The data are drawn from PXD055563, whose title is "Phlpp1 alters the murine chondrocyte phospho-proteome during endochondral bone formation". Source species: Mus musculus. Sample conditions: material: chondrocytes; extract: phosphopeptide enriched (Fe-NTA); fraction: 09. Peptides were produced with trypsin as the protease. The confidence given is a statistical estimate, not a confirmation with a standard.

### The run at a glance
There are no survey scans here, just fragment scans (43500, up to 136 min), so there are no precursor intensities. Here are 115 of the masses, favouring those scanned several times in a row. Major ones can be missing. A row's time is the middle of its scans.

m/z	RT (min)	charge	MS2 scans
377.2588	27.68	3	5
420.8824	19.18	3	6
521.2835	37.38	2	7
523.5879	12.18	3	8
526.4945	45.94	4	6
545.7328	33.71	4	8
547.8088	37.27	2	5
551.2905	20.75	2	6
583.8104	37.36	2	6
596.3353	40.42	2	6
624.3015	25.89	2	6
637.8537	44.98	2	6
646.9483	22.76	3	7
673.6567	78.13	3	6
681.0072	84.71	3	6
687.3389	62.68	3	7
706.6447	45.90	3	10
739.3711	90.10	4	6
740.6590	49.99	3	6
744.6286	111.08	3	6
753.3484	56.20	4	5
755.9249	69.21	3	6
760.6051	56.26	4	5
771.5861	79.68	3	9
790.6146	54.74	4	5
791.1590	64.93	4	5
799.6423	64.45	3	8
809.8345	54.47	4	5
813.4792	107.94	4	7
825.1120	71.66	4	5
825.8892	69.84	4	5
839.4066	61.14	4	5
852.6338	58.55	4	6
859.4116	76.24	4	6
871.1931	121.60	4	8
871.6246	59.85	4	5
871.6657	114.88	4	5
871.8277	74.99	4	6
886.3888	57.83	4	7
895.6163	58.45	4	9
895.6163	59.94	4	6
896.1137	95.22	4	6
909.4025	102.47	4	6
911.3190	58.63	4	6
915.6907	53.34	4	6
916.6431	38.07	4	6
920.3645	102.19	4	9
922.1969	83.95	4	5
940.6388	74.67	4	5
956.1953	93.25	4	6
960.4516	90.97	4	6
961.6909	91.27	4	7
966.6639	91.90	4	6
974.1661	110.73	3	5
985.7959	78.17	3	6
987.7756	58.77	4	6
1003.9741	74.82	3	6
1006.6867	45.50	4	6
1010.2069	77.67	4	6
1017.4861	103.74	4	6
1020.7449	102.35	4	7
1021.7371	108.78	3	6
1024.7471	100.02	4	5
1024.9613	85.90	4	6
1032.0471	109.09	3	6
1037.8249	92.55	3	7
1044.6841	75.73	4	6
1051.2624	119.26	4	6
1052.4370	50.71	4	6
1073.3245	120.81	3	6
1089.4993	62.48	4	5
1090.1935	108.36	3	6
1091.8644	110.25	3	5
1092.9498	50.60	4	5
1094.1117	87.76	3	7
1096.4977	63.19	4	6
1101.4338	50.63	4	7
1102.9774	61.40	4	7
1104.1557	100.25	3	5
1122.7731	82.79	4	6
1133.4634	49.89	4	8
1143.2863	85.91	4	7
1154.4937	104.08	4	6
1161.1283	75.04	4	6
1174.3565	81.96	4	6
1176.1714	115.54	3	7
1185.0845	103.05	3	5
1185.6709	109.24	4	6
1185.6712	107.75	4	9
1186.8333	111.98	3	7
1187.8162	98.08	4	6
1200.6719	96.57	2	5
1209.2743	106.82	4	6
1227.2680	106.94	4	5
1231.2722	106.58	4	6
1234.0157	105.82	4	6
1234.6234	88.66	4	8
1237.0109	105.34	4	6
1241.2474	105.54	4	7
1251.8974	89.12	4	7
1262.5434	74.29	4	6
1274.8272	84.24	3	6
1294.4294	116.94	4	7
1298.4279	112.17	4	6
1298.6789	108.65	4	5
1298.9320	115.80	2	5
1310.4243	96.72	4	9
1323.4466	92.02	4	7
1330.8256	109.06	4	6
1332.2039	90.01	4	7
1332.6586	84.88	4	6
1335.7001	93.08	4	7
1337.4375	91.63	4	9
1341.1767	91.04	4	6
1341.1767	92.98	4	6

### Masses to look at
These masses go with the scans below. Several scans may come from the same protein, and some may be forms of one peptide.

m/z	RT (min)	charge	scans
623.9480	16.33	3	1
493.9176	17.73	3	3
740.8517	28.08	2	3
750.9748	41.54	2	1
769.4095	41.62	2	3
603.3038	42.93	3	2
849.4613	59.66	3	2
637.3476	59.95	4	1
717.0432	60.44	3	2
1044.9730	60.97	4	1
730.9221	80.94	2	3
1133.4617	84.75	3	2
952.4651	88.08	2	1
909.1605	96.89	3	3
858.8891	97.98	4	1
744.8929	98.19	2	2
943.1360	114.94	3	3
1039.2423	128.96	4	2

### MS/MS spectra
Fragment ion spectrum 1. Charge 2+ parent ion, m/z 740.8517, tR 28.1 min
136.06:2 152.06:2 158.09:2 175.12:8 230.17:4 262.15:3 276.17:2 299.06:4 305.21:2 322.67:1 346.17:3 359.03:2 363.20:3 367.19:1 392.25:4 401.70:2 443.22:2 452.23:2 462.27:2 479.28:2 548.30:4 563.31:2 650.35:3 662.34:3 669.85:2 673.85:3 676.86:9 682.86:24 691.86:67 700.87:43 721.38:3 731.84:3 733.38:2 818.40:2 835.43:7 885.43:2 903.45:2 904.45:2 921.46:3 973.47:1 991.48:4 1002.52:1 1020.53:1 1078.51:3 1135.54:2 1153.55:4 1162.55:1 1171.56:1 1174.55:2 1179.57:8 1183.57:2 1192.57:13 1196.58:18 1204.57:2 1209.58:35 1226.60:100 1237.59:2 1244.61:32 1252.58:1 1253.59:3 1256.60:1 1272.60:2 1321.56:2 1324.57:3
Sequence: [+304.2071]-SSS[+79.9663]NASTVSTR
Confidence in the match: 98%
Protein: Forkhead box protein O4 (Foxo4, Q9WVH3)
Assigned peaks: 158.09 y(1)-NH3 | 175.12 y(1) | 276.17 y(2) | 305.21 tag ion | 346.17 y(3)-NH3 | 363.20 y(3) | 392.25 b(1) | 462.27 y(4) | 479.28 b(2) | 548.30 b(3)-H3PO4 | 563.31 y(5) | 650.35 y(6) | 662.34 b(4)-H3PO4 | 691.86 precursor-H3PO4++ | 721.38 y(7) | 731.84 precursor-H2O++ | 733.38 b(5)-H3PO4 | 818.40 y(8)-NH3 | 835.43 y(8) | 904.45 y(9)-H3PO4 | 921.46 b(7)-H3PO4 | 991.48 y(10)-H3PO4 | 1020.53 b(8)-H3PO4

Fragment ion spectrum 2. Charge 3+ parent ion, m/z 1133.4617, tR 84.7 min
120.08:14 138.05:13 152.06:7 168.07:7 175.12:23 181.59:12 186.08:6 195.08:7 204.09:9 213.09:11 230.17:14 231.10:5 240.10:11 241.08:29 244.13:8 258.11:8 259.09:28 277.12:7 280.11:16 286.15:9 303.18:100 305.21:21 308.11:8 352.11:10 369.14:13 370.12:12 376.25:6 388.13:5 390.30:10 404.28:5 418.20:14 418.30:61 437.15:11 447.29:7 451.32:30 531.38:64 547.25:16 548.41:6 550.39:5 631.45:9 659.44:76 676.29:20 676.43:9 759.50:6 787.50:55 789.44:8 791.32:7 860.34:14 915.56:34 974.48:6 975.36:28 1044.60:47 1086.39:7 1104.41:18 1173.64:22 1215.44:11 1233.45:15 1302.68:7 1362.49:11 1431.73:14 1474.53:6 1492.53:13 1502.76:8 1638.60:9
Sequence: [+304.2071]-LLQQQEEEEAC[+57.0215]FEEEEDS[+79.9663]DEEDQR
Confidence in the match: 99%
Protein: Coiled-coil domain-containing protein 97 (Ccdc97, Q9DBT3)
Assigned peaks: 120.08 imm(F) | 175.12 y(1) | 231.10 EE-CO internal | 240.10 QE-H2O internal | 241.08 EE-H2O internal | 258.11 QE internal | 259.09 EE internal | 277.12 FE internal | 280.11 C[+57.0215]F-CO internal | 286.15 y(2)-NH3 | 303.18 y(2) | 305.21 tag ion | 308.11 C[+57.0215]F internal | 370.12 EEE-H2O internal | 388.13 EEE internal | 390.30 a(1) | 418.20 y(3) | 418.30 b(1) | 437.15 C[+57.0215]FE internal | 531.38 b(2) | 547.25 y(4) | 631.45 a(3) | 659.44 b(3) | 676.29 y(5) | 759.50 a(4) | 787.50 b(4) | 791.32 y(6) | 860.34 y(7)-H3PO4 | 915.56 b(5) | 975.36 y(8)-H3PO4 | 1044.60 b(6) | 1104.41 y(9)-H3PO4 | 1173.64 b(7) | 1233.45 y(10)-H3PO4 | 1302.68 b(8) | 1362.49 y(11)-H3PO4 | 1431.73 b(9) | 1502.76 b(10) | 1638.60 y(13)-H3PO4

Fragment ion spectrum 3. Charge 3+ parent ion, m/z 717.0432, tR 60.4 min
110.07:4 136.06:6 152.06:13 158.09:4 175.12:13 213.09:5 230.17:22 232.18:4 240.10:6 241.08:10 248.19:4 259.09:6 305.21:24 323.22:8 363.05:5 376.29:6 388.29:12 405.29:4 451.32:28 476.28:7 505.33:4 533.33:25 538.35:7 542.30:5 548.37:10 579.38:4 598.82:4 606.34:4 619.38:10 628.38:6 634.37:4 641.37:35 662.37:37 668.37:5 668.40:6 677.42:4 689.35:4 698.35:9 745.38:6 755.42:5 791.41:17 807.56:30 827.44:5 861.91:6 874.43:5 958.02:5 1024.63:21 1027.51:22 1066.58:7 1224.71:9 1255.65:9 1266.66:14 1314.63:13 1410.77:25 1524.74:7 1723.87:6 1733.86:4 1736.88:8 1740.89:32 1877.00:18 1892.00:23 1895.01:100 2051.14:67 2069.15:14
Sequence: [+304.2071]-K[+304.2071]ATDAEADVAS[+79.9663]LNR
Confidence in the match: 99%
Protein: Tropomyosin alpha-1 chain (Tpm1, P58771) (or a close relative)
Assigned peaks: 158.09 y(1)-NH3 | 175.12 y(1) | 305.21 tag ion | 542.30 y(5)-H3PO4 | 641.37 y(6)-H3PO4 | 755.42 b(9)++ | 827.44 y(8)-H3PO4 | 1024.63 b(4) | 1027.51 y(10)-H3PO4 | 1224.71 b(6) | 1314.63 y(13)-H3PO4 | 1410.77 b(8)

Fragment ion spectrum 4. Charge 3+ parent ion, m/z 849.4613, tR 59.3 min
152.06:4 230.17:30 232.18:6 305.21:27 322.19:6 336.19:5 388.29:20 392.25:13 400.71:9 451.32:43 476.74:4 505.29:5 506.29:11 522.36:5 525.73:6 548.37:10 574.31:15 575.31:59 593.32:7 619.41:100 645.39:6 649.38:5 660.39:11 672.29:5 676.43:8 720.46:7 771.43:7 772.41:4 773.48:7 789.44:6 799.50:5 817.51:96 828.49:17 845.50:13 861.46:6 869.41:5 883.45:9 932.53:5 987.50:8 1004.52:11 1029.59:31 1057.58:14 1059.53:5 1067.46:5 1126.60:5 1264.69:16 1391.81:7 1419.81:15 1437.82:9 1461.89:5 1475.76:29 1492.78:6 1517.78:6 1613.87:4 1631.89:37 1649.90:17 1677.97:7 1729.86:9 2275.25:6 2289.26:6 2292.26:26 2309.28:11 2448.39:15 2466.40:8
Sequence: [+304.2071]-SNS[+79.9663]PVSEK[+304.2071]PDPTPAK[+304.2071]
Confidence in the match: 90%
Competing matches: [+304.2071]-SNSPVS[+79.9663]EK[+304.2071]PDPTPAK[+304.2071] (prob. 5%)
Localization is not certain.
Protein: Protein kinase C binding protein 1 (Zmynd8, Q80Y82)
Assigned peaks under the best match: 305.21 tag ion | 392.25 b(1) | 451.32 y(1) | 506.29 b(2) | 522.36 y(2) | 575.31 b(3)-H3PO4 | 619.41 y(3) | 645.39 K[+304.2071]PD internal | 649.38 SEK[+304.2071] internal | 720.46 y(4) | 771.43 b(5)-H3PO4 | 799.50 y(5)-H2O | 817.51 y(5) | 845.50 PVSEK[+304.2071] internal | 869.41 b(5) | 932.53 y(6) | 987.50 b(7)-H3PO4 | 1029.59 y(7) | 1067.46 b(7)-H2O | 1419.81 b(8)-H3PO4 | 1461.89 y(8) | 1517.78 b(8) | 1631.89 b(10)-H3PO4 | 1677.97 y(10) | 1729.86 b(10)

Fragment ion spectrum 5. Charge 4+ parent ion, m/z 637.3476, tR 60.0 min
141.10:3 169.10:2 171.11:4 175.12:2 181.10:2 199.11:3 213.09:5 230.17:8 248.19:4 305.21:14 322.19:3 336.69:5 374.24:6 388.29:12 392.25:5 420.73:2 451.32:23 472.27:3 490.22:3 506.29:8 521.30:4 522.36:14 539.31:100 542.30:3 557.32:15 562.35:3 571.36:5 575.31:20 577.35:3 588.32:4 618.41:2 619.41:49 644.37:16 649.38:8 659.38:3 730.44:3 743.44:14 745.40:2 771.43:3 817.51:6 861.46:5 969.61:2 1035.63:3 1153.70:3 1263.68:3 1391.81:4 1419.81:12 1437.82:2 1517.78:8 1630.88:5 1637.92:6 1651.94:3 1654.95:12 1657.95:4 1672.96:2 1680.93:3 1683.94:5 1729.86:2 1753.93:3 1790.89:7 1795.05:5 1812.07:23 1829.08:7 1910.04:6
Same neutral mass as scan 4, at another charge. The peaks in common include scan 4's b(1), b(2), b(8), b(10), y(1), y(2), y(3) and y(5).
Sequence: [+304.2071]-SNS[+79.9663]PVSEK[+304.2071]PDPTPAK[+304.2071]
Confidence in the match: 99%
Protein: Protein kinase C binding protein 1 (Zmynd8, Q80Y82)
Assigned peaks: 305.21 tag ion | 392.25 b(1) | 451.32 y(1) | 506.29 b(2) | 522.36 y(2) | 575.31 b(3)-H3PO4 | 619.41 y(3) | 649.38 SEK[+304.2071] internal | 771.43 b(5)-H3PO4 | 817.51 y(5) | 1419.81 b(8)-H3PO4 | 1517.78 b(8) | 1729.86 b(10)

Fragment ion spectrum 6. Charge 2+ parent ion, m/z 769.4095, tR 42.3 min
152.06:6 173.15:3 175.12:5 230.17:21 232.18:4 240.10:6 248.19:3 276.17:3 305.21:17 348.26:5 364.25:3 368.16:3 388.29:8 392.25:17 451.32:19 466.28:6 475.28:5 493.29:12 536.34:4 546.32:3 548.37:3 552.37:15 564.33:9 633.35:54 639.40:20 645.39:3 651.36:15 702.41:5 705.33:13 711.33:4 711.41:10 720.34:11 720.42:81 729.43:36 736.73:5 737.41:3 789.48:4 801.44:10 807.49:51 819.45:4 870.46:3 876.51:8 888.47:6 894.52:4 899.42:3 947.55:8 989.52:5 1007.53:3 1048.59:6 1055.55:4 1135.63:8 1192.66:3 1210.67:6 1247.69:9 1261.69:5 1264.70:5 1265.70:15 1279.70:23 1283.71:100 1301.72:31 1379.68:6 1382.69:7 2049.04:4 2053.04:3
Sequence: [+304.2071]-STAS[+79.9663]PASTK[+304.2071]
Confidence in the match: 99%
Protein: Protein kinase C binding protein 1 (Zmynd8, Q80Y82)
Assigned peaks: 305.21 tag ion | 364.25 a(1) | 392.25 b(1) | 451.32 y(1) | 475.28 b(2)-H2O | 493.29 b(2) | 536.34 a(3) | 546.32 b(3)-H2O | 552.37 y(2) | 564.33 b(3) | 633.35 b(4)-H3PO4 | 639.40 y(3) | 720.42 precursor-H3PO4++ | 789.48 y(5)-H2O | 801.44 b(6)-H3PO4 | 807.49 y(5) | 876.51 y(6)-H3PO4 | 888.47 b(7)-H3PO4 | 899.42 b(6) | 947.55 y(7)-H3PO4 | 989.52 b(8)-H3PO4 | 1048.59 y(8)-H3PO4

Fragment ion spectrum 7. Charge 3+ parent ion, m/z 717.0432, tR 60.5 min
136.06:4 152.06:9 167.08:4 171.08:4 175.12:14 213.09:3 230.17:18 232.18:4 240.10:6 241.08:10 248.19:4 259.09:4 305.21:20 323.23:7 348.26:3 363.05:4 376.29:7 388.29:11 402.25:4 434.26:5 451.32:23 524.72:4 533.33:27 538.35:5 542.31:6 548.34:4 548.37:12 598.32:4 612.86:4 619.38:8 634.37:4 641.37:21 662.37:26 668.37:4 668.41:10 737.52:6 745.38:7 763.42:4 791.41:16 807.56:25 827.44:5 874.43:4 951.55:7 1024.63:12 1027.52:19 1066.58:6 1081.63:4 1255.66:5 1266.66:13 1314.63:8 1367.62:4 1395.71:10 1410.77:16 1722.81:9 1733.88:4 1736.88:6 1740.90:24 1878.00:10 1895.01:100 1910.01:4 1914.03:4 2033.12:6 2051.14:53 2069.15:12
The same precursor as scan 3 and at about the same time. Shared peaks include scan 3's b(4), b(8) and y(1).
Sequence: [+304.2071]-K[+304.2071]ATDAEADVAS[+79.9663]LNR
Confidence in the match: 99%
Protein: Tropomyosin alpha-1 chain (Tpm1, P58771) (or a close relative)
Assigned peaks: 175.12 y(1) | 305.21 tag ion | 402.25 y(3) | 542.31 y(5)-H3PO4 | 548.34 b(5)++ | 612.86 b(6)++ | 641.37 y(6)-H3PO4 | 737.52 b(1) | 827.44 y(8)-H3PO4 | 1024.63 b(4) | 1027.52 y(10)-H3PO4 | 1314.63 y(13)-H3PO4 | 1410.77 b(8)

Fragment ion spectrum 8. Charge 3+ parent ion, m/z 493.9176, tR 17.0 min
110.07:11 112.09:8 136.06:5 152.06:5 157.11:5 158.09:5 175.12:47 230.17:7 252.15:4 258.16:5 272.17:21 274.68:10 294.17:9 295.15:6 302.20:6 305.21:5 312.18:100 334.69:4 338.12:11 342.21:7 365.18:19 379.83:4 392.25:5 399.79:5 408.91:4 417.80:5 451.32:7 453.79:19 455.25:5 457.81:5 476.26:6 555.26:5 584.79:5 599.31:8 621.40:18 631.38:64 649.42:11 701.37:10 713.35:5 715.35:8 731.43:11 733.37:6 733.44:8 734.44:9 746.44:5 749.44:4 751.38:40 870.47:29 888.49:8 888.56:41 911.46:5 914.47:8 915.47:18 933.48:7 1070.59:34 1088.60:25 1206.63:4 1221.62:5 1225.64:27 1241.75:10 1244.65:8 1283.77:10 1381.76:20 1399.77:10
Sequence: [+304.2071]-SRT[+79.9663]PVQDHR
Confidence in the match: 99%
Protein: Microtubule-associated protein 1B (Map1b, P14873)
Assigned peaks: 110.07 imm(H) | 112.09 imm(R-NH3) | 157.11 y(1)-H2O | 158.09 y(1)-NH3 | 175.12 y(1) | 274.68 b(2)++ | 294.17 y(2)-H2O | 295.15 y(2)-NH3 | 305.21 tag ion | 312.18 y(2) | 338.12 RT[+79.9663] internal | 365.18 b(3)++ | 392.25 b(1) | 555.26 y(4) | 584.79 b(7)++ | 631.38 b(3)-H3PO4 | 701.37 a(3) | 733.37 y(6)-H2O | 751.38 y(6) | 1070.59 b(7)-H3PO4

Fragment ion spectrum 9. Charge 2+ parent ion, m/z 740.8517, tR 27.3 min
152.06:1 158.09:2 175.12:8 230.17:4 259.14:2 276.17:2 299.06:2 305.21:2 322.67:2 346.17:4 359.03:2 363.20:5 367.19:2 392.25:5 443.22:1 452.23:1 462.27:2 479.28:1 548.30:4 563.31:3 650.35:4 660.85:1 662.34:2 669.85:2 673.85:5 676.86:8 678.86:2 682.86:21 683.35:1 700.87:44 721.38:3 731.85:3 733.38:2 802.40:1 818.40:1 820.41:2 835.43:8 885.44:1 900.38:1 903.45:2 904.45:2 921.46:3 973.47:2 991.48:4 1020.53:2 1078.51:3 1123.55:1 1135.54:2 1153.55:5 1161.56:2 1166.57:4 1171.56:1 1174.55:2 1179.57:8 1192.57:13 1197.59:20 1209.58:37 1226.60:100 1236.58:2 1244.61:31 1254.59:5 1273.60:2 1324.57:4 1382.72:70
Same precursor as scan 1. Shared peaks include that scan's y(1), y(2), y(3), y(4), y(5), y(6), y(7) and y(8).
Sequence: [+304.2071]-SSS[+79.9663]NASTVSTR
Confidence in the match: 90%
Protein: Forkhead box protein O4 (Foxo4, Q9WVH3)
Assigned peaks: 158.09 y(1)-NH3 | 175.12 y(1) | 259.14 y(2)-NH3 | 276.17 y(2) | 305.21 tag ion | 346.17 y(3)-NH3 | 363.20 y(3) | 392.25 b(1) | 462.27 y(4) | 479.28 b(2) | 548.30 b(3)-H3PO4 | 563.31 y(5) | 650.35 y(6) | 662.34 b(4)-H3PO4 | 721.38 y(7) | 731.85 precursor-H2O++ | 733.38 b(5)-H3PO4 | 818.40 y(8)-NH3 | 820.41 b(6)-H3PO4 | 835.43 y(8) | 900.38 b(6)-H2O | 904.45 y(9)-H3PO4 | 921.46 b(7)-H3PO4 | 991.48 y(10)-H3PO4 | 1020.53 b(8)-H3PO4

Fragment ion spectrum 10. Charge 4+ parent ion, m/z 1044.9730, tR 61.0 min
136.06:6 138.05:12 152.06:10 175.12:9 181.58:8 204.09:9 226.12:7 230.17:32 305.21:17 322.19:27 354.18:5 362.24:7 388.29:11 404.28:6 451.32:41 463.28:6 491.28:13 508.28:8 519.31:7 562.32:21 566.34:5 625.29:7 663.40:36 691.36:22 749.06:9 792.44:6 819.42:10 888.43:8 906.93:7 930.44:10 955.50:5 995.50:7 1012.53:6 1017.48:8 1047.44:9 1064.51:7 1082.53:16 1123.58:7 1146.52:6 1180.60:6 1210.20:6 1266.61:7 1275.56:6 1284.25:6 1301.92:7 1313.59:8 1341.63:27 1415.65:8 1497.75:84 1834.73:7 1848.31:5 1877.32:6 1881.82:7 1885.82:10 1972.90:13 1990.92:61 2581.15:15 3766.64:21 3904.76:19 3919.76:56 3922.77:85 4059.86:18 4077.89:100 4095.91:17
Sequence: [+304.2071]-GEAEQS[+79.9663]EEEGEEEDK[+304.2071]AEDAREEGYEPDK[+304.2071]
Confidence in the match: 99%
Protein: Microtubule-associated protein 1B (Map1b, P14873)
Assigned peaks: 305.21 tag ion | 362.24 b(1) | 451.32 y(1) | 463.28 a(2) | 491.28 b(2) | 562.32 b(3) | 566.34 y(2) | 663.40 y(3) | 691.36 b(4) | 749.06 y(14)+++ | 792.44 y(4) | 819.42 b(5) | 888.43 b(6)-H3PO4 | 906.93 y(13)++ | 955.50 y(5) | 995.50 y(6)-NH3 | 1012.53 y(6) | 1017.48 b(7)-H3PO4 | 1146.52 b(8)-H3PO4 | 1180.60 y(15)++ | 1275.56 b(9)-H3PO4 | 1497.75 y(10) | 1834.73 b(14)-H3PO4

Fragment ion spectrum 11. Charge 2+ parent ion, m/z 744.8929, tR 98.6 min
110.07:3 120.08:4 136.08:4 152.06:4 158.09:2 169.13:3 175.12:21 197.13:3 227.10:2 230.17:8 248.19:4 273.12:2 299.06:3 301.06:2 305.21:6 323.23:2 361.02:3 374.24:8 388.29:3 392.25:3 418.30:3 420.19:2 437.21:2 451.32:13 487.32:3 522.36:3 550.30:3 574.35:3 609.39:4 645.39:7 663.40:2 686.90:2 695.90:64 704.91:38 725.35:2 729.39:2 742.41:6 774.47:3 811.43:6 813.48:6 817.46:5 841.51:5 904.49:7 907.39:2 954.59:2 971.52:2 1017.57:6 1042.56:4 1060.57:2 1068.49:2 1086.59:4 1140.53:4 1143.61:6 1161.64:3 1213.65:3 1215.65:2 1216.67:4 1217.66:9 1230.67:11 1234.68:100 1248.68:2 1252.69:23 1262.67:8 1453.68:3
Sequence: [+304.2071]-S[+79.9663]ISAPVIFDR
Confidence in the match: 99%
Protein: Sorting nexin-2 (Snx2, Q9CWK8)
Assigned peaks: 120.08 imm(F) | 158.09 y(1)-NH3 | 175.12 y(1) | 273.12 y(2)-NH3 | 305.21 tag ion | 420.19 y(3)-NH3 | 437.21 y(3) | 487.32 b(2)-H3PO4 | 550.30 y(4) | 574.35 b(3)-H3PO4 | 645.39 b(4)-H3PO4 | 695.90 precursor-H3PO4++ | 725.35 b(4)-H2O | 729.39 y(6)-NH3 | 817.46 y(7) | 841.51 b(6)-H3PO4 | 904.49 y(8) | 954.59 b(7)-H3PO4 | 1017.57 y(9)

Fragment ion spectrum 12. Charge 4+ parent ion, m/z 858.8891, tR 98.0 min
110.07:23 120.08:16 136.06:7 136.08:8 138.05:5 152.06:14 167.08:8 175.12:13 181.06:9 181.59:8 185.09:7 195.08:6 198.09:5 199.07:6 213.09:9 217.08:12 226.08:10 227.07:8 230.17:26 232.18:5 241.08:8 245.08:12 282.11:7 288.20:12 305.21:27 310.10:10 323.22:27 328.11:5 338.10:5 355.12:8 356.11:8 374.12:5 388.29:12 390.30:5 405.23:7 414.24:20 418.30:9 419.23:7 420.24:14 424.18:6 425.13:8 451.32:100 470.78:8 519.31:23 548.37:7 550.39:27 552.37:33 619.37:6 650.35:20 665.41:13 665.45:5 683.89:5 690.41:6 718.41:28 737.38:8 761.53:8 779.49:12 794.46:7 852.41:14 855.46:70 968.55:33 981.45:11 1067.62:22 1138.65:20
Sequence: [+304.2071]-DVMSDETN[+0.9840]NEETES[+79.9663]PSQEFVNITK[+304.2071]
Confidence in the match: 35%
Competing matches: [+304.2071]-DVMSDETNN[+0.9840]EETES[+79.9663]PSQEFVNITK[+304.2071] (prob. 35%); [+304.2071]-DVMSDETNNEETES[+79.9663]PSQ[+0.9840]EFVNITK[+304.2071] (prob. 10%)
Protein: Microtubule-associated protein 1B (Map1b, P14873), if the peptide is right
Assigned peaks under the best match: 120.08 imm(F) | 305.21 tag ion | 420.24 b(1) | 451.32 y(1) | 519.31 b(2) | 552.37 y(2) | 650.35 b(3) | 665.45 y(3) | 737.38 b(4) | 779.49 y(4) | 852.41 b(5) | 981.45 b(6)

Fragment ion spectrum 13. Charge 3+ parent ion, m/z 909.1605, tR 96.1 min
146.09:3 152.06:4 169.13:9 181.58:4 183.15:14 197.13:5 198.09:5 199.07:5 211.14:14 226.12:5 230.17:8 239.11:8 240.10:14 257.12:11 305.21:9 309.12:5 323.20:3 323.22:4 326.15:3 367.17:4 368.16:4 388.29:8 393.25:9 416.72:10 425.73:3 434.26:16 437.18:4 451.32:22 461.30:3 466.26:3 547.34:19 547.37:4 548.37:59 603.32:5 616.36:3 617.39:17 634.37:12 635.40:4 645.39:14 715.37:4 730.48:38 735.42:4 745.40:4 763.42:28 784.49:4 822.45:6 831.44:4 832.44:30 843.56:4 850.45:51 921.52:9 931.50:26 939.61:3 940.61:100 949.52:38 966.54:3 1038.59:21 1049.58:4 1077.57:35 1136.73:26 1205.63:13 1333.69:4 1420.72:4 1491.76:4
Sequence: [+304.2071]-ELSESVQQQSAPVPLIS[+79.9663]PK[+304.2071]
Confidence in the match: 99%
Protein: Protein kinase C binding protein 1 (Zmynd8, Q80Y82)
Assigned peaks: 169.13 PV-CO internal | 183.15 PL-CO internal | 197.13 PV internal | 211.14 PL internal | 257.12 QQ internal | 305.21 tag ion | 434.26 b(1) | 451.32 y(1) | 547.34 b(2) | 548.37 y(2) | 616.36 b(3)-H2O | 617.39 y(3)-H3PO4 | 634.37 b(3) | 715.37 y(3) | 730.48 y(4)-H3PO4 | 735.42 a(4) | 745.40 b(4)-H2O | 763.42 b(4) | 822.45 a(5) | 832.44 b(5)-H2O | 843.56 y(5)-H3PO4 | 850.45 b(5) | 921.52 a(6) | 931.50 b(6)-H2O | 940.61 y(6)-H3PO4 | 949.52 b(6) | 1038.59 y(6) | 1049.58 a(7) | 1077.57 b(7) | 1136.73 y(8)-H3PO4 | 1205.63 b(8) | 1333.69 b(9) | 1420.72 b(10) | 1491.76 b(11)

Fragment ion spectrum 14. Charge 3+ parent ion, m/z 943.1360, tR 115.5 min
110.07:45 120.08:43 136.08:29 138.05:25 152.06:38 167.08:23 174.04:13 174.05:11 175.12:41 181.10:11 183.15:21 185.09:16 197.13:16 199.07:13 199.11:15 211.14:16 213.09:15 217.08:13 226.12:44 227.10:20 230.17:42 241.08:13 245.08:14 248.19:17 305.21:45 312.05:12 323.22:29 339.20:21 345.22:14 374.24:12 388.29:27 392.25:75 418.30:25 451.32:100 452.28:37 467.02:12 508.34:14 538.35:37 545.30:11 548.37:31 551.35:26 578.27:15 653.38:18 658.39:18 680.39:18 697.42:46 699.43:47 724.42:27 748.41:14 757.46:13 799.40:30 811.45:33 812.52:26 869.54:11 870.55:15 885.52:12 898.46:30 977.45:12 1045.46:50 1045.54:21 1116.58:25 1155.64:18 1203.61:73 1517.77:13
Sequence: [+304.2071]-SPPLLGSES[+79.9663]PYEDFLSADSK[+304.2071]
Confidence in the match: 40%
Competing matches: [+304.2071]-SPPLLGS[+79.9663]ESPYEDFLSADSK[+304.2071] (prob. 40%); [+304.2071]-SPPLLGSESPY[+79.9663]EDFLSADSK[+304.2071] (prob. 5%)
Localization is not certain.
Protein: Microtubule-associated protein 1B (Map1b, P14873)
Assigned peaks under the best match: 120.08 imm(F) | 136.08 imm(Y) | 305.21 tag ion | 392.25 b(1) | 451.32 y(1) | 538.35 y(2) | 653.38 y(3) | 699.43 b(4) | 724.42 y(4) | 811.45 y(5) | 812.52 b(5) | 869.54 b(6)

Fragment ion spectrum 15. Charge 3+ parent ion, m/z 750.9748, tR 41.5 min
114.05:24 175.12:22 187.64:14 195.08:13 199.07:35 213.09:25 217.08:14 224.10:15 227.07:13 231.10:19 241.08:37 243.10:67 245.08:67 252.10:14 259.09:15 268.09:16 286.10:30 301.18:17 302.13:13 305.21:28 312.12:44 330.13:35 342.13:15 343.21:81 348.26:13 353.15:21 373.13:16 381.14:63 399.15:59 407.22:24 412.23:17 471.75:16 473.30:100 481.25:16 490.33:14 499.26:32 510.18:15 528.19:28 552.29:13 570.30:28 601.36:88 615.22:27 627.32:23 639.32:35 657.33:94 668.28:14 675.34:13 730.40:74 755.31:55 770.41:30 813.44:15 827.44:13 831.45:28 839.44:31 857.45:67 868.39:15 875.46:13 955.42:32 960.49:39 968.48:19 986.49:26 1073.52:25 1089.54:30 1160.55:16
Sequence: [+304.2071]-PAQETEETSSQES[+79.9663]AEED
Confidence in the match: 50%
Competing matches: [+304.2071]-PAQETEETSS[+79.9663]QESAEED (prob. 20%); [+304.2071]-PAQETEETS[+79.9663]SQESAEED (prob. 10%); [+304.2071]-PAQETEET[+79.9663]SSQESAEED (prob. 5%)
Localization is not certain.
Protein: High mobility group protein HMGI-C (Hmga2, P52927)
Assigned peaks under the best match: 245.08 y(2)-H2O | 305.21 tag ion | 312.12 AEE-H2O internal | 330.13 AEE internal | 473.30 b(2) | 601.36 b(3) | 730.40 b(4) | 813.44 b(5)-H2O | 831.45 b(5) | 960.49 b(6) | 1089.54 b(7)

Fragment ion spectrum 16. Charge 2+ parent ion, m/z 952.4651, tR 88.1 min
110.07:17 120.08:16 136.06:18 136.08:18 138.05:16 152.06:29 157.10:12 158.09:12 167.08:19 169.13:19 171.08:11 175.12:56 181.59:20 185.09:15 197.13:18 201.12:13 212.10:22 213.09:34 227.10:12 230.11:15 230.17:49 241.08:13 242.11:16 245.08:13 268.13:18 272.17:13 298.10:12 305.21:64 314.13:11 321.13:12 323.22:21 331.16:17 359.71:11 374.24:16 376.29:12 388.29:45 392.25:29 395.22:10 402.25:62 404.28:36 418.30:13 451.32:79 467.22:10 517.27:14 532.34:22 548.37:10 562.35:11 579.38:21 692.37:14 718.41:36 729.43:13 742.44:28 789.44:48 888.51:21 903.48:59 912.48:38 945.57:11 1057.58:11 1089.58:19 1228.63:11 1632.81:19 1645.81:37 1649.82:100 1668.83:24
Sequence: [+304.2071]-SWNS[+79.9663]QSSLLDVQR
Confidence in the match: 55%
Competing matches: [+304.2071]-SWNSQS[+79.9663]SLLDVQR (prob. 30%); [+304.2071]-SWNSQSS[+79.9663]LLDVQR (prob. 15%)
Localization is not certain.
Protein: Protein C-ets-2 (Ets2, P15037)
Assigned peaks under the best match: 158.09 y(1)-NH3 | 175.12 y(1) | 305.21 tag ion | 392.25 b(1) | 402.25 y(3) | 517.27 y(4) | 692.37 b(3) | 903.48 precursor-H3PO4++ | 1228.63 y(11)-H3PO4

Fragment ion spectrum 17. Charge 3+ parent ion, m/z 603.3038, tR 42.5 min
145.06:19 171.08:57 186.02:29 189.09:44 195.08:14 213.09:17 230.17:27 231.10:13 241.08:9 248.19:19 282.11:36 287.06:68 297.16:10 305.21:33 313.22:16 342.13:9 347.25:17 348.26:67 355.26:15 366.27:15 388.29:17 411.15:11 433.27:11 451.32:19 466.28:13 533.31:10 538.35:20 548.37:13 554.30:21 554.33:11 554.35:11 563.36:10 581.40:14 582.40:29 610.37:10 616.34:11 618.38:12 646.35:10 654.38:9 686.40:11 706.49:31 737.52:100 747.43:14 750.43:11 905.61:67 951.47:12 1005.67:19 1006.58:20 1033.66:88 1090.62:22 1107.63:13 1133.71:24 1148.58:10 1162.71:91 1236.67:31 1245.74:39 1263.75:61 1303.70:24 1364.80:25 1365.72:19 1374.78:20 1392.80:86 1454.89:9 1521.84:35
Sequence: [+304.2071]-K[+304.2071]PAQETEETS[+79.9663]
Confidence in the match: 70%
Competing matches: [+304.2071]-K[+304.2071]PAQETEET[+79.9663]S (prob. 25%)
Localization is not certain.
Protein: High mobility group protein HMGI-C (Hmga2, P52927)
Assigned peaks under the best match: 186.02 y(1) | 189.09 y(2)-H3PO4 | 213.09 ET-H2O internal | 231.10 ET internal | 287.06 y(2) | 297.16 PAQ internal | 305.21 tag ion | 737.52 b(1) | 905.61 b(3) | 1005.67 a(4) | 1033.66 b(4) | 1162.71 b(5) | 1245.74 b(6)-H2O | 1263.75 b(6) | 1364.80 a(7) | 1374.78 b(7)-H2O | 1392.80 b(7) | 1521.84 b(8)

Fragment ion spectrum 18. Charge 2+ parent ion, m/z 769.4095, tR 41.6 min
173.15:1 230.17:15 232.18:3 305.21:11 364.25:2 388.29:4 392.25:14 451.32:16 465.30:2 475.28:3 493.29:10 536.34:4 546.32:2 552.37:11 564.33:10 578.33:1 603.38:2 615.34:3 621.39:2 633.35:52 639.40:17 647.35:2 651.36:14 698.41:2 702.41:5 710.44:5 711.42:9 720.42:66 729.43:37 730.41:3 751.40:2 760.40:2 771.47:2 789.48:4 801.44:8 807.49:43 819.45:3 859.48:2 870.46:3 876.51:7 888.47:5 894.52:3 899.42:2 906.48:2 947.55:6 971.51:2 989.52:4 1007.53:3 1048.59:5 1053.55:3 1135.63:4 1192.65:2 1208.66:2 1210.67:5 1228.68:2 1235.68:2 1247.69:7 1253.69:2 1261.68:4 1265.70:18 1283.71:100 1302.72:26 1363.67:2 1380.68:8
The same precursor as scan 6. The peaks in common include that scan's b(1), b(2), b(3), b(6), y(1), y(2), y(3) and y(5).
Sequence: [+304.2071]-STAS[+79.9663]PASTK[+304.2071]
Confidence in the match: 99%
Protein: Protein kinase C binding protein 1 (Zmynd8, Q80Y82)
Assigned peaks: 305.21 tag ion | 364.25 a(1) | 392.25 b(1) | 451.32 y(1) | 465.30 a(2) | 475.28 b(2)-H2O | 493.29 b(2) | 536.34 a(3) | 546.32 b(3)-H2O | 552.37 y(2) | 564.33 b(3) | 621.39 y(3)-H2O | 633.35 b(4)-H3PO4 | 639.40 y(3) | 710.44 y(4) | 720.42 precursor-H3PO4++ | 730.41 b(5)-H3PO4 | 760.40 precursor-H2O++ | 789.48 y(5)-H2O | 801.44 b(6)-H3PO4 | 807.49 y(5) | 876.51 y(6)-H3PO4 | 888.47 b(7)-H3PO4 | 899.42 b(6) | 947.55 y(7)-H3PO4 | 989.52 b(8)-H3PO4 | 1048.59 y(8)-H3PO4

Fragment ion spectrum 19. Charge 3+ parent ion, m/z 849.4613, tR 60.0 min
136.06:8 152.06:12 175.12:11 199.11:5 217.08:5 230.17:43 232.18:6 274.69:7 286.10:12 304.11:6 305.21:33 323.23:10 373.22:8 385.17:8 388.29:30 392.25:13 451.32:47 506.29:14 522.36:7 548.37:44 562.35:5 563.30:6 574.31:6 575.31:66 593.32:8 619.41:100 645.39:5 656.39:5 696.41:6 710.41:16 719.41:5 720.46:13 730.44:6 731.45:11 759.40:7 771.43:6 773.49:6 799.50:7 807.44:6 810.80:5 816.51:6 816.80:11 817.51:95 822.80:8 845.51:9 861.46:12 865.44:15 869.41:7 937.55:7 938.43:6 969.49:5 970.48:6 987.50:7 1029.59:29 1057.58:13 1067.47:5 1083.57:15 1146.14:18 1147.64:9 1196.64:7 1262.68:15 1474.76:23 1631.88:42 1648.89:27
Same precursor as scan 4. The peaks in common include that scan's b(2), b(5), y(1), y(2), y(3), y(4), y(5) and y(7).
Sequence: [+304.2071]-SNS[+79.9663]PVSEK[+304.2071]PDPTPAK[+304.2071]
Confidence in the match: 99%
Protein: Protein kinase C binding protein 1 (Zmynd8, Q80Y82)
Assigned peaks: 199.11 PT internal | 217.08 SE internal | 305.21 tag ion | 392.25 b(1) | 451.32 y(1) | 506.29 b(2) | 522.36 y(2) | 562.35 EK[+304.2071] internal | 575.31 b(3)-H3PO4 | 619.41 y(3) | 645.39 K[+304.2071]PD internal | 710.41 b(8)-H3PO4++ | 720.46 y(4) | 731.45 y(8)++ | 759.40 b(8)++ | 771.43 b(5)-H3PO4 | 799.50 y(5)-H2O | 816.80 precursor-H3PO4+++ | 817.51 y(5) | 845.51 PVSEK[+304.2071] internal | 865.44 b(10)++ | 869.41 b(5) | 937.55 y(12)++ | 938.43 b(6)-H2O | 987.50 b(7)-H3PO4 | 1029.59 y(7) | 1067.47 b(7)-H2O | 1631.88 b(10)-H3PO4

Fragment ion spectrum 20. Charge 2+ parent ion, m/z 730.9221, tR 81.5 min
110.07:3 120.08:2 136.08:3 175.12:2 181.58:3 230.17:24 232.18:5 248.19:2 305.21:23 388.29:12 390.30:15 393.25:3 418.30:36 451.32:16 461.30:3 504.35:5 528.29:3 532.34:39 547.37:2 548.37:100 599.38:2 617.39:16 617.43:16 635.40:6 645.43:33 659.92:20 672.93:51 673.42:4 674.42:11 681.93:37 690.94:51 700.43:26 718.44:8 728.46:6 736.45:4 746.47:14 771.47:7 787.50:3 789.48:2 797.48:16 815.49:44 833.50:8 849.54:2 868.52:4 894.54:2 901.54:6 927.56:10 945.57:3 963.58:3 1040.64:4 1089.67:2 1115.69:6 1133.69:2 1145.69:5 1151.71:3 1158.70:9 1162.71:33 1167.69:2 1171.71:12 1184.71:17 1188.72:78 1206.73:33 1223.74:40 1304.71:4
Sequence: [+304.2071]-LNLTS[+79.9663]PK[+304.2071]
Confidence in the match: 95%
Competing matches: [+304.2071]-LNLT[+79.9663]SPK[+304.2071] (prob. 5%)
Localization is not certain.
Protein: Ankyrin repeat and KH domain containing 1 (Ankhd1, E9PUR0)
Assigned peaks under the best match: 305.21 tag ion | 390.30 a(1) | 418.30 b(1) | 451.32 y(1) | 504.35 a(2) | 532.34 b(2) | 548.37 y(2) | 617.39 y(3)-H3PO4 | 617.43 a(3) | 645.43 b(3) | 681.93 precursor-H3PO4++ | 718.44 y(4)-H3PO4 | 728.46 b(4)-H2O | 746.47 b(4) | 815.49 b(5)-H3PO4 | 945.57 y(6)-H3PO4

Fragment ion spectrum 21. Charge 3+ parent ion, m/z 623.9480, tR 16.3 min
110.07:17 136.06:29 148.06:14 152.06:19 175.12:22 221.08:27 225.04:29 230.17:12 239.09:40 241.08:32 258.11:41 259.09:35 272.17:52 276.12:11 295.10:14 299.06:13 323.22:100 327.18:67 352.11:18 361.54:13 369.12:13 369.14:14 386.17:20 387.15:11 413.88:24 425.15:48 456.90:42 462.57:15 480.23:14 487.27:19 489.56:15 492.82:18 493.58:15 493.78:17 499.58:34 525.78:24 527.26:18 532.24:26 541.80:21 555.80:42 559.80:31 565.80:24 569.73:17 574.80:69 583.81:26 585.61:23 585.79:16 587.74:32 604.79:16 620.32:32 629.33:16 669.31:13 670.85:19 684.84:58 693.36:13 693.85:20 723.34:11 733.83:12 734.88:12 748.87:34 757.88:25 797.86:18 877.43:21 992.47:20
Sequence: [+304.2071]-SRTPSAS[+79.9663]HEEQQE
Confidence in the match: 60%
Competing matches: [+304.2071]-SRTPS[+79.9663]ASHEEQQE (prob. 15%); [+304.2071]-SRT[+79.9663]PSASHEEQQE (prob. 15%); [+304.2071]-S[+79.9663]RTPSASHEEQQE (prob. 5%)
Localization is not certain.
Protein: Small glutamine-rich tetratricopeptide repeat-containing protein alpha (Sgta, Q8BJU0)
Assigned peaks under the best match: 110.07 imm(H) | 148.06 y(1) | 258.11 y(2)-H2O | 259.09 y(2)-NH3 | 276.12 y(2) | 386.17 y(3)-H2O | 387.15 y(3)-NH3 | 487.27 b(7)-H3PO4++ | 527.26 b(7)-H2O++ | 555.80 b(8)-H3PO4++ | 604.79 b(8)++ | 620.32 b(9)-H3PO4++ | 669.31 b(9)++ | 684.84 b(10)-H3PO4++ | 733.83 b(10)++ | 748.87 b(11)-H3PO4++ | 797.86 b(11)++

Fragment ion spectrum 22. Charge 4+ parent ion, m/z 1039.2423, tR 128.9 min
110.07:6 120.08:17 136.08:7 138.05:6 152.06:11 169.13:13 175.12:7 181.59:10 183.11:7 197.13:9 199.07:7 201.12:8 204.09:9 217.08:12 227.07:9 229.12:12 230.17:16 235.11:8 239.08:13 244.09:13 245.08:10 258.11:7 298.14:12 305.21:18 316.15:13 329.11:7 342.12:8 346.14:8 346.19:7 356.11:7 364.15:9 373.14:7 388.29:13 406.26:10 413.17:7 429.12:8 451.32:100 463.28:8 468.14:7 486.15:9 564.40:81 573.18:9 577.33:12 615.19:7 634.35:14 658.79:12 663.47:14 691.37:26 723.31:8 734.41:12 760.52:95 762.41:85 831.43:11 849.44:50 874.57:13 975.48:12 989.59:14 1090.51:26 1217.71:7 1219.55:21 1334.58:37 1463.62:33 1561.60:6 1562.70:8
Sequence: [+304.2071]-TGGGGGASGS[+79.9663]DEDEVSEVESFILDQEDLDNPVLK[+304.2071]
Confidence in the match: 95%
Protein: Ankyrin repeat and KH domain containing 1 (Ankhd1, E9PUR0)
Assigned peaks: 120.08 imm(F) | 169.13 PV-CO internal | 197.13 PV internal | 199.07 SE-H2O internal | 201.12 EV-CO internal | 217.08 SE internal | 227.07 DE-H2O internal | 229.12 EV internal | 235.11 SF internal | 244.09 DQ internal | 245.08 DE internal | 258.11 QE internal | 298.14 EVS-H2O internal | 305.21 tag ion | 316.15 EVS internal | 346.14 ESF-H2O internal | 364.15 ESF internal | 373.14 DQE internal | 406.26 b(1) | 451.32 y(1) | 463.28 b(2) | 564.40 y(2) | 577.33 b(4) | 634.35 b(5) | 663.47 y(3) | 691.37 b(6) | 734.41 a(7) | 760.52 y(4) | 762.41 b(7) | 831.43 b(8)-H2O | 849.44 b(8) | 874.57 y(5) | 975.48 b(10)-H3PO4 | 989.59 y(6) | 1090.51 b(11)-H3PO4 | 1217.71 y(8) | 1219.55 b(12)-H3PO4 | 1334.58 b(13)-H3PO4 | 1463.62 b(14)-H3PO4 | 1561.60 b(14) | 1562.70 b(15)-H3PO4

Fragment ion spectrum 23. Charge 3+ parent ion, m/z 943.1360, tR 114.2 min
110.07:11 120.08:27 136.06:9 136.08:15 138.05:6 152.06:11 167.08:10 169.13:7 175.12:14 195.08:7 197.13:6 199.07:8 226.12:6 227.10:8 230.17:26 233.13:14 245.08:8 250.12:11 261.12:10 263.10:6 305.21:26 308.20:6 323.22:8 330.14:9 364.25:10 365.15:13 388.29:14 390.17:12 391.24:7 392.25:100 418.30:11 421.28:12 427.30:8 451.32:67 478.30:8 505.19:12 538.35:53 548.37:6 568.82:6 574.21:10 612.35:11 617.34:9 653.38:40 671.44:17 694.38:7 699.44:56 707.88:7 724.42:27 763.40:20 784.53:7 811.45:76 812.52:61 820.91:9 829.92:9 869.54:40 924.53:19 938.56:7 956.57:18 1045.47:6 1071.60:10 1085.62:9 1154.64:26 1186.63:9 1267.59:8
Sequence: [+304.2071]-SPPLLGSES[+79.9663]PYEDFLSADSK[+304.2071]
Confidence in the match: 99%
Protein: Microtubule-associated protein 1B (Map1b, P14873)
Assigned peaks: 120.08 imm(F) | 136.08 imm(Y) | 233.13 PY-CO internal | 245.08 ED internal | 261.12 PY internal | 263.10 DF internal | 305.21 tag ion | 308.20 PPL internal | 364.25 a(1) | 390.17 PYE internal | 392.25 b(1) | 421.28 PPLL internal | 451.32 y(1) | 478.30 PPLLG internal | 505.19 PYED internal | 538.35 y(2) | 653.38 y(3) | 671.44 a(4) | 699.44 b(4) | 724.42 y(4) | 784.53 a(5) | 811.45 y(5) | 812.52 b(5) | 869.54 b(6) | 924.53 y(6) | 938.56 b(7)-H2O | 956.57 b(7) | 1071.60 y(7) | 1085.62 b(8) | 1154.64 b(9)-H3PO4 | 1186.63 y(8)

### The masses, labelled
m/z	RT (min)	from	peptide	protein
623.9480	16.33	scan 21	[+304.2071]-SRTPSAS[+79.9663]HEEQQE (site uncertain)	Sgta
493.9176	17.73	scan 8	[+304.2071]-SRT[+79.9663]PVQDHR	Map1b
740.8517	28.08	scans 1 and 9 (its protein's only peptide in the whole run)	[+304.2071]-SSS[+79.9663]NASTVSTR	Foxo4 (rests on one peptide)
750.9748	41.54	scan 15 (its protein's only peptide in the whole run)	[+304.2071]-PAQETEETSSQES[+79.9663]AEED (site uncertain)	Hmga2 (rests on one peptide)
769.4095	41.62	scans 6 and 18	[+304.2071]-STAS[+79.9663]PASTK[+304.2071]	Zmynd8
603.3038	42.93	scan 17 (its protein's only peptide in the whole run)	[+304.2071]-K[+304.2071]PAQETEETS[+79.9663] (site uncertain)	Hmga2 (rests on one peptide)
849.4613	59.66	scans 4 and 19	[+304.2071]-SNS[+79.9663]PVSEK[+304.2071]PDPTPAK[+304.2071]	Zmynd8
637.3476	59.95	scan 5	[+304.2071]-SNS[+79.9663]PVSEK[+304.2071]PDPTPAK[+304.2071]	Zmynd8
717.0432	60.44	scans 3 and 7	[+304.2071]-K[+304.2071]ATDAEADVAS[+79.9663]LNR	Tpm1 (or a close relative)
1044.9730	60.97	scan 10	[+304.2071]-GEAEQS[+79.9663]EEEGEEEDK[+304.2071]AEDAREEGYEPDK[+304.2071]	Map1b
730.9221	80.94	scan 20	[+304.2071]-LNLTS[+79.9663]PK[+304.2071] (site uncertain)	Ankhd1
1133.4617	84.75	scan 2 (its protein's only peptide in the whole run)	[+304.2071]-LLQQQEEEEAC[+57.0215]FEEEEDS[+79.9663]DEEDQR	Ccdc97 (rests on one peptide)
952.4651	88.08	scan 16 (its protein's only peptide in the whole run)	[+304.2071]-SWNS[+79.9663]QSSLLDVQR (site uncertain)	Ets2 (rests on one peptide)
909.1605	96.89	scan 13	[+304.2071]-ELSESVQQQSAPVPLIS[+79.9663]PK[+304.2071]	Zmynd8
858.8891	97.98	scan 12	[+304.2071]-DVMSDETN[+0.9840]NEETES[+79.9663]PSQEFVNITK[+304.2071] (only a guess)	Map1b, if the peptide is right
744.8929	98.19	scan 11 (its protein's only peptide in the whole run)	[+304.2071]-S[+79.9663]ISAPVIFDR	Snx2 (rests on one peptide)
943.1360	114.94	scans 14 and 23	[+304.2071]-SPPLLGSES[+79.9663]PYEDFLSADSK[+304.2071]	Map1b
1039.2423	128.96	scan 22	[+304.2071]-TGGGGGASGS[+79.9663]DEDEVSEVESFILDQEDLDNPVLK[+304.2071]	Ankhd1

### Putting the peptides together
- Scans 4, 5, 6, 13, 18 and 19: 3 peptides of Protein kinase C binding protein 1 (Zmynd8, Q80Y82). These scans cover residues 496-504, 557-575 and 676-690 of its 1255 residues.
- Scans 8, 10, 14 and 23: 3 peptides of Microtubule-associated protein 1B (Map1b, P14873). These scans cover residues 1008-1035, 1395-1414 and 1627-1635 of its 2464 residues. Scan 12 may belong here too.
- Scans 15 and 17: 2 peptides of High mobility group protein HMGI-C (Hmga2, P52927). These scans cover residues 91-108 of its 108 residues.
- Scans 20 and 22: 2 peptides of Ankyrin repeat and KH domain containing 1 (Ankhd1, E9PUR0). These scans cover residues 90-123 and 1674-1680 of its 2548 residues.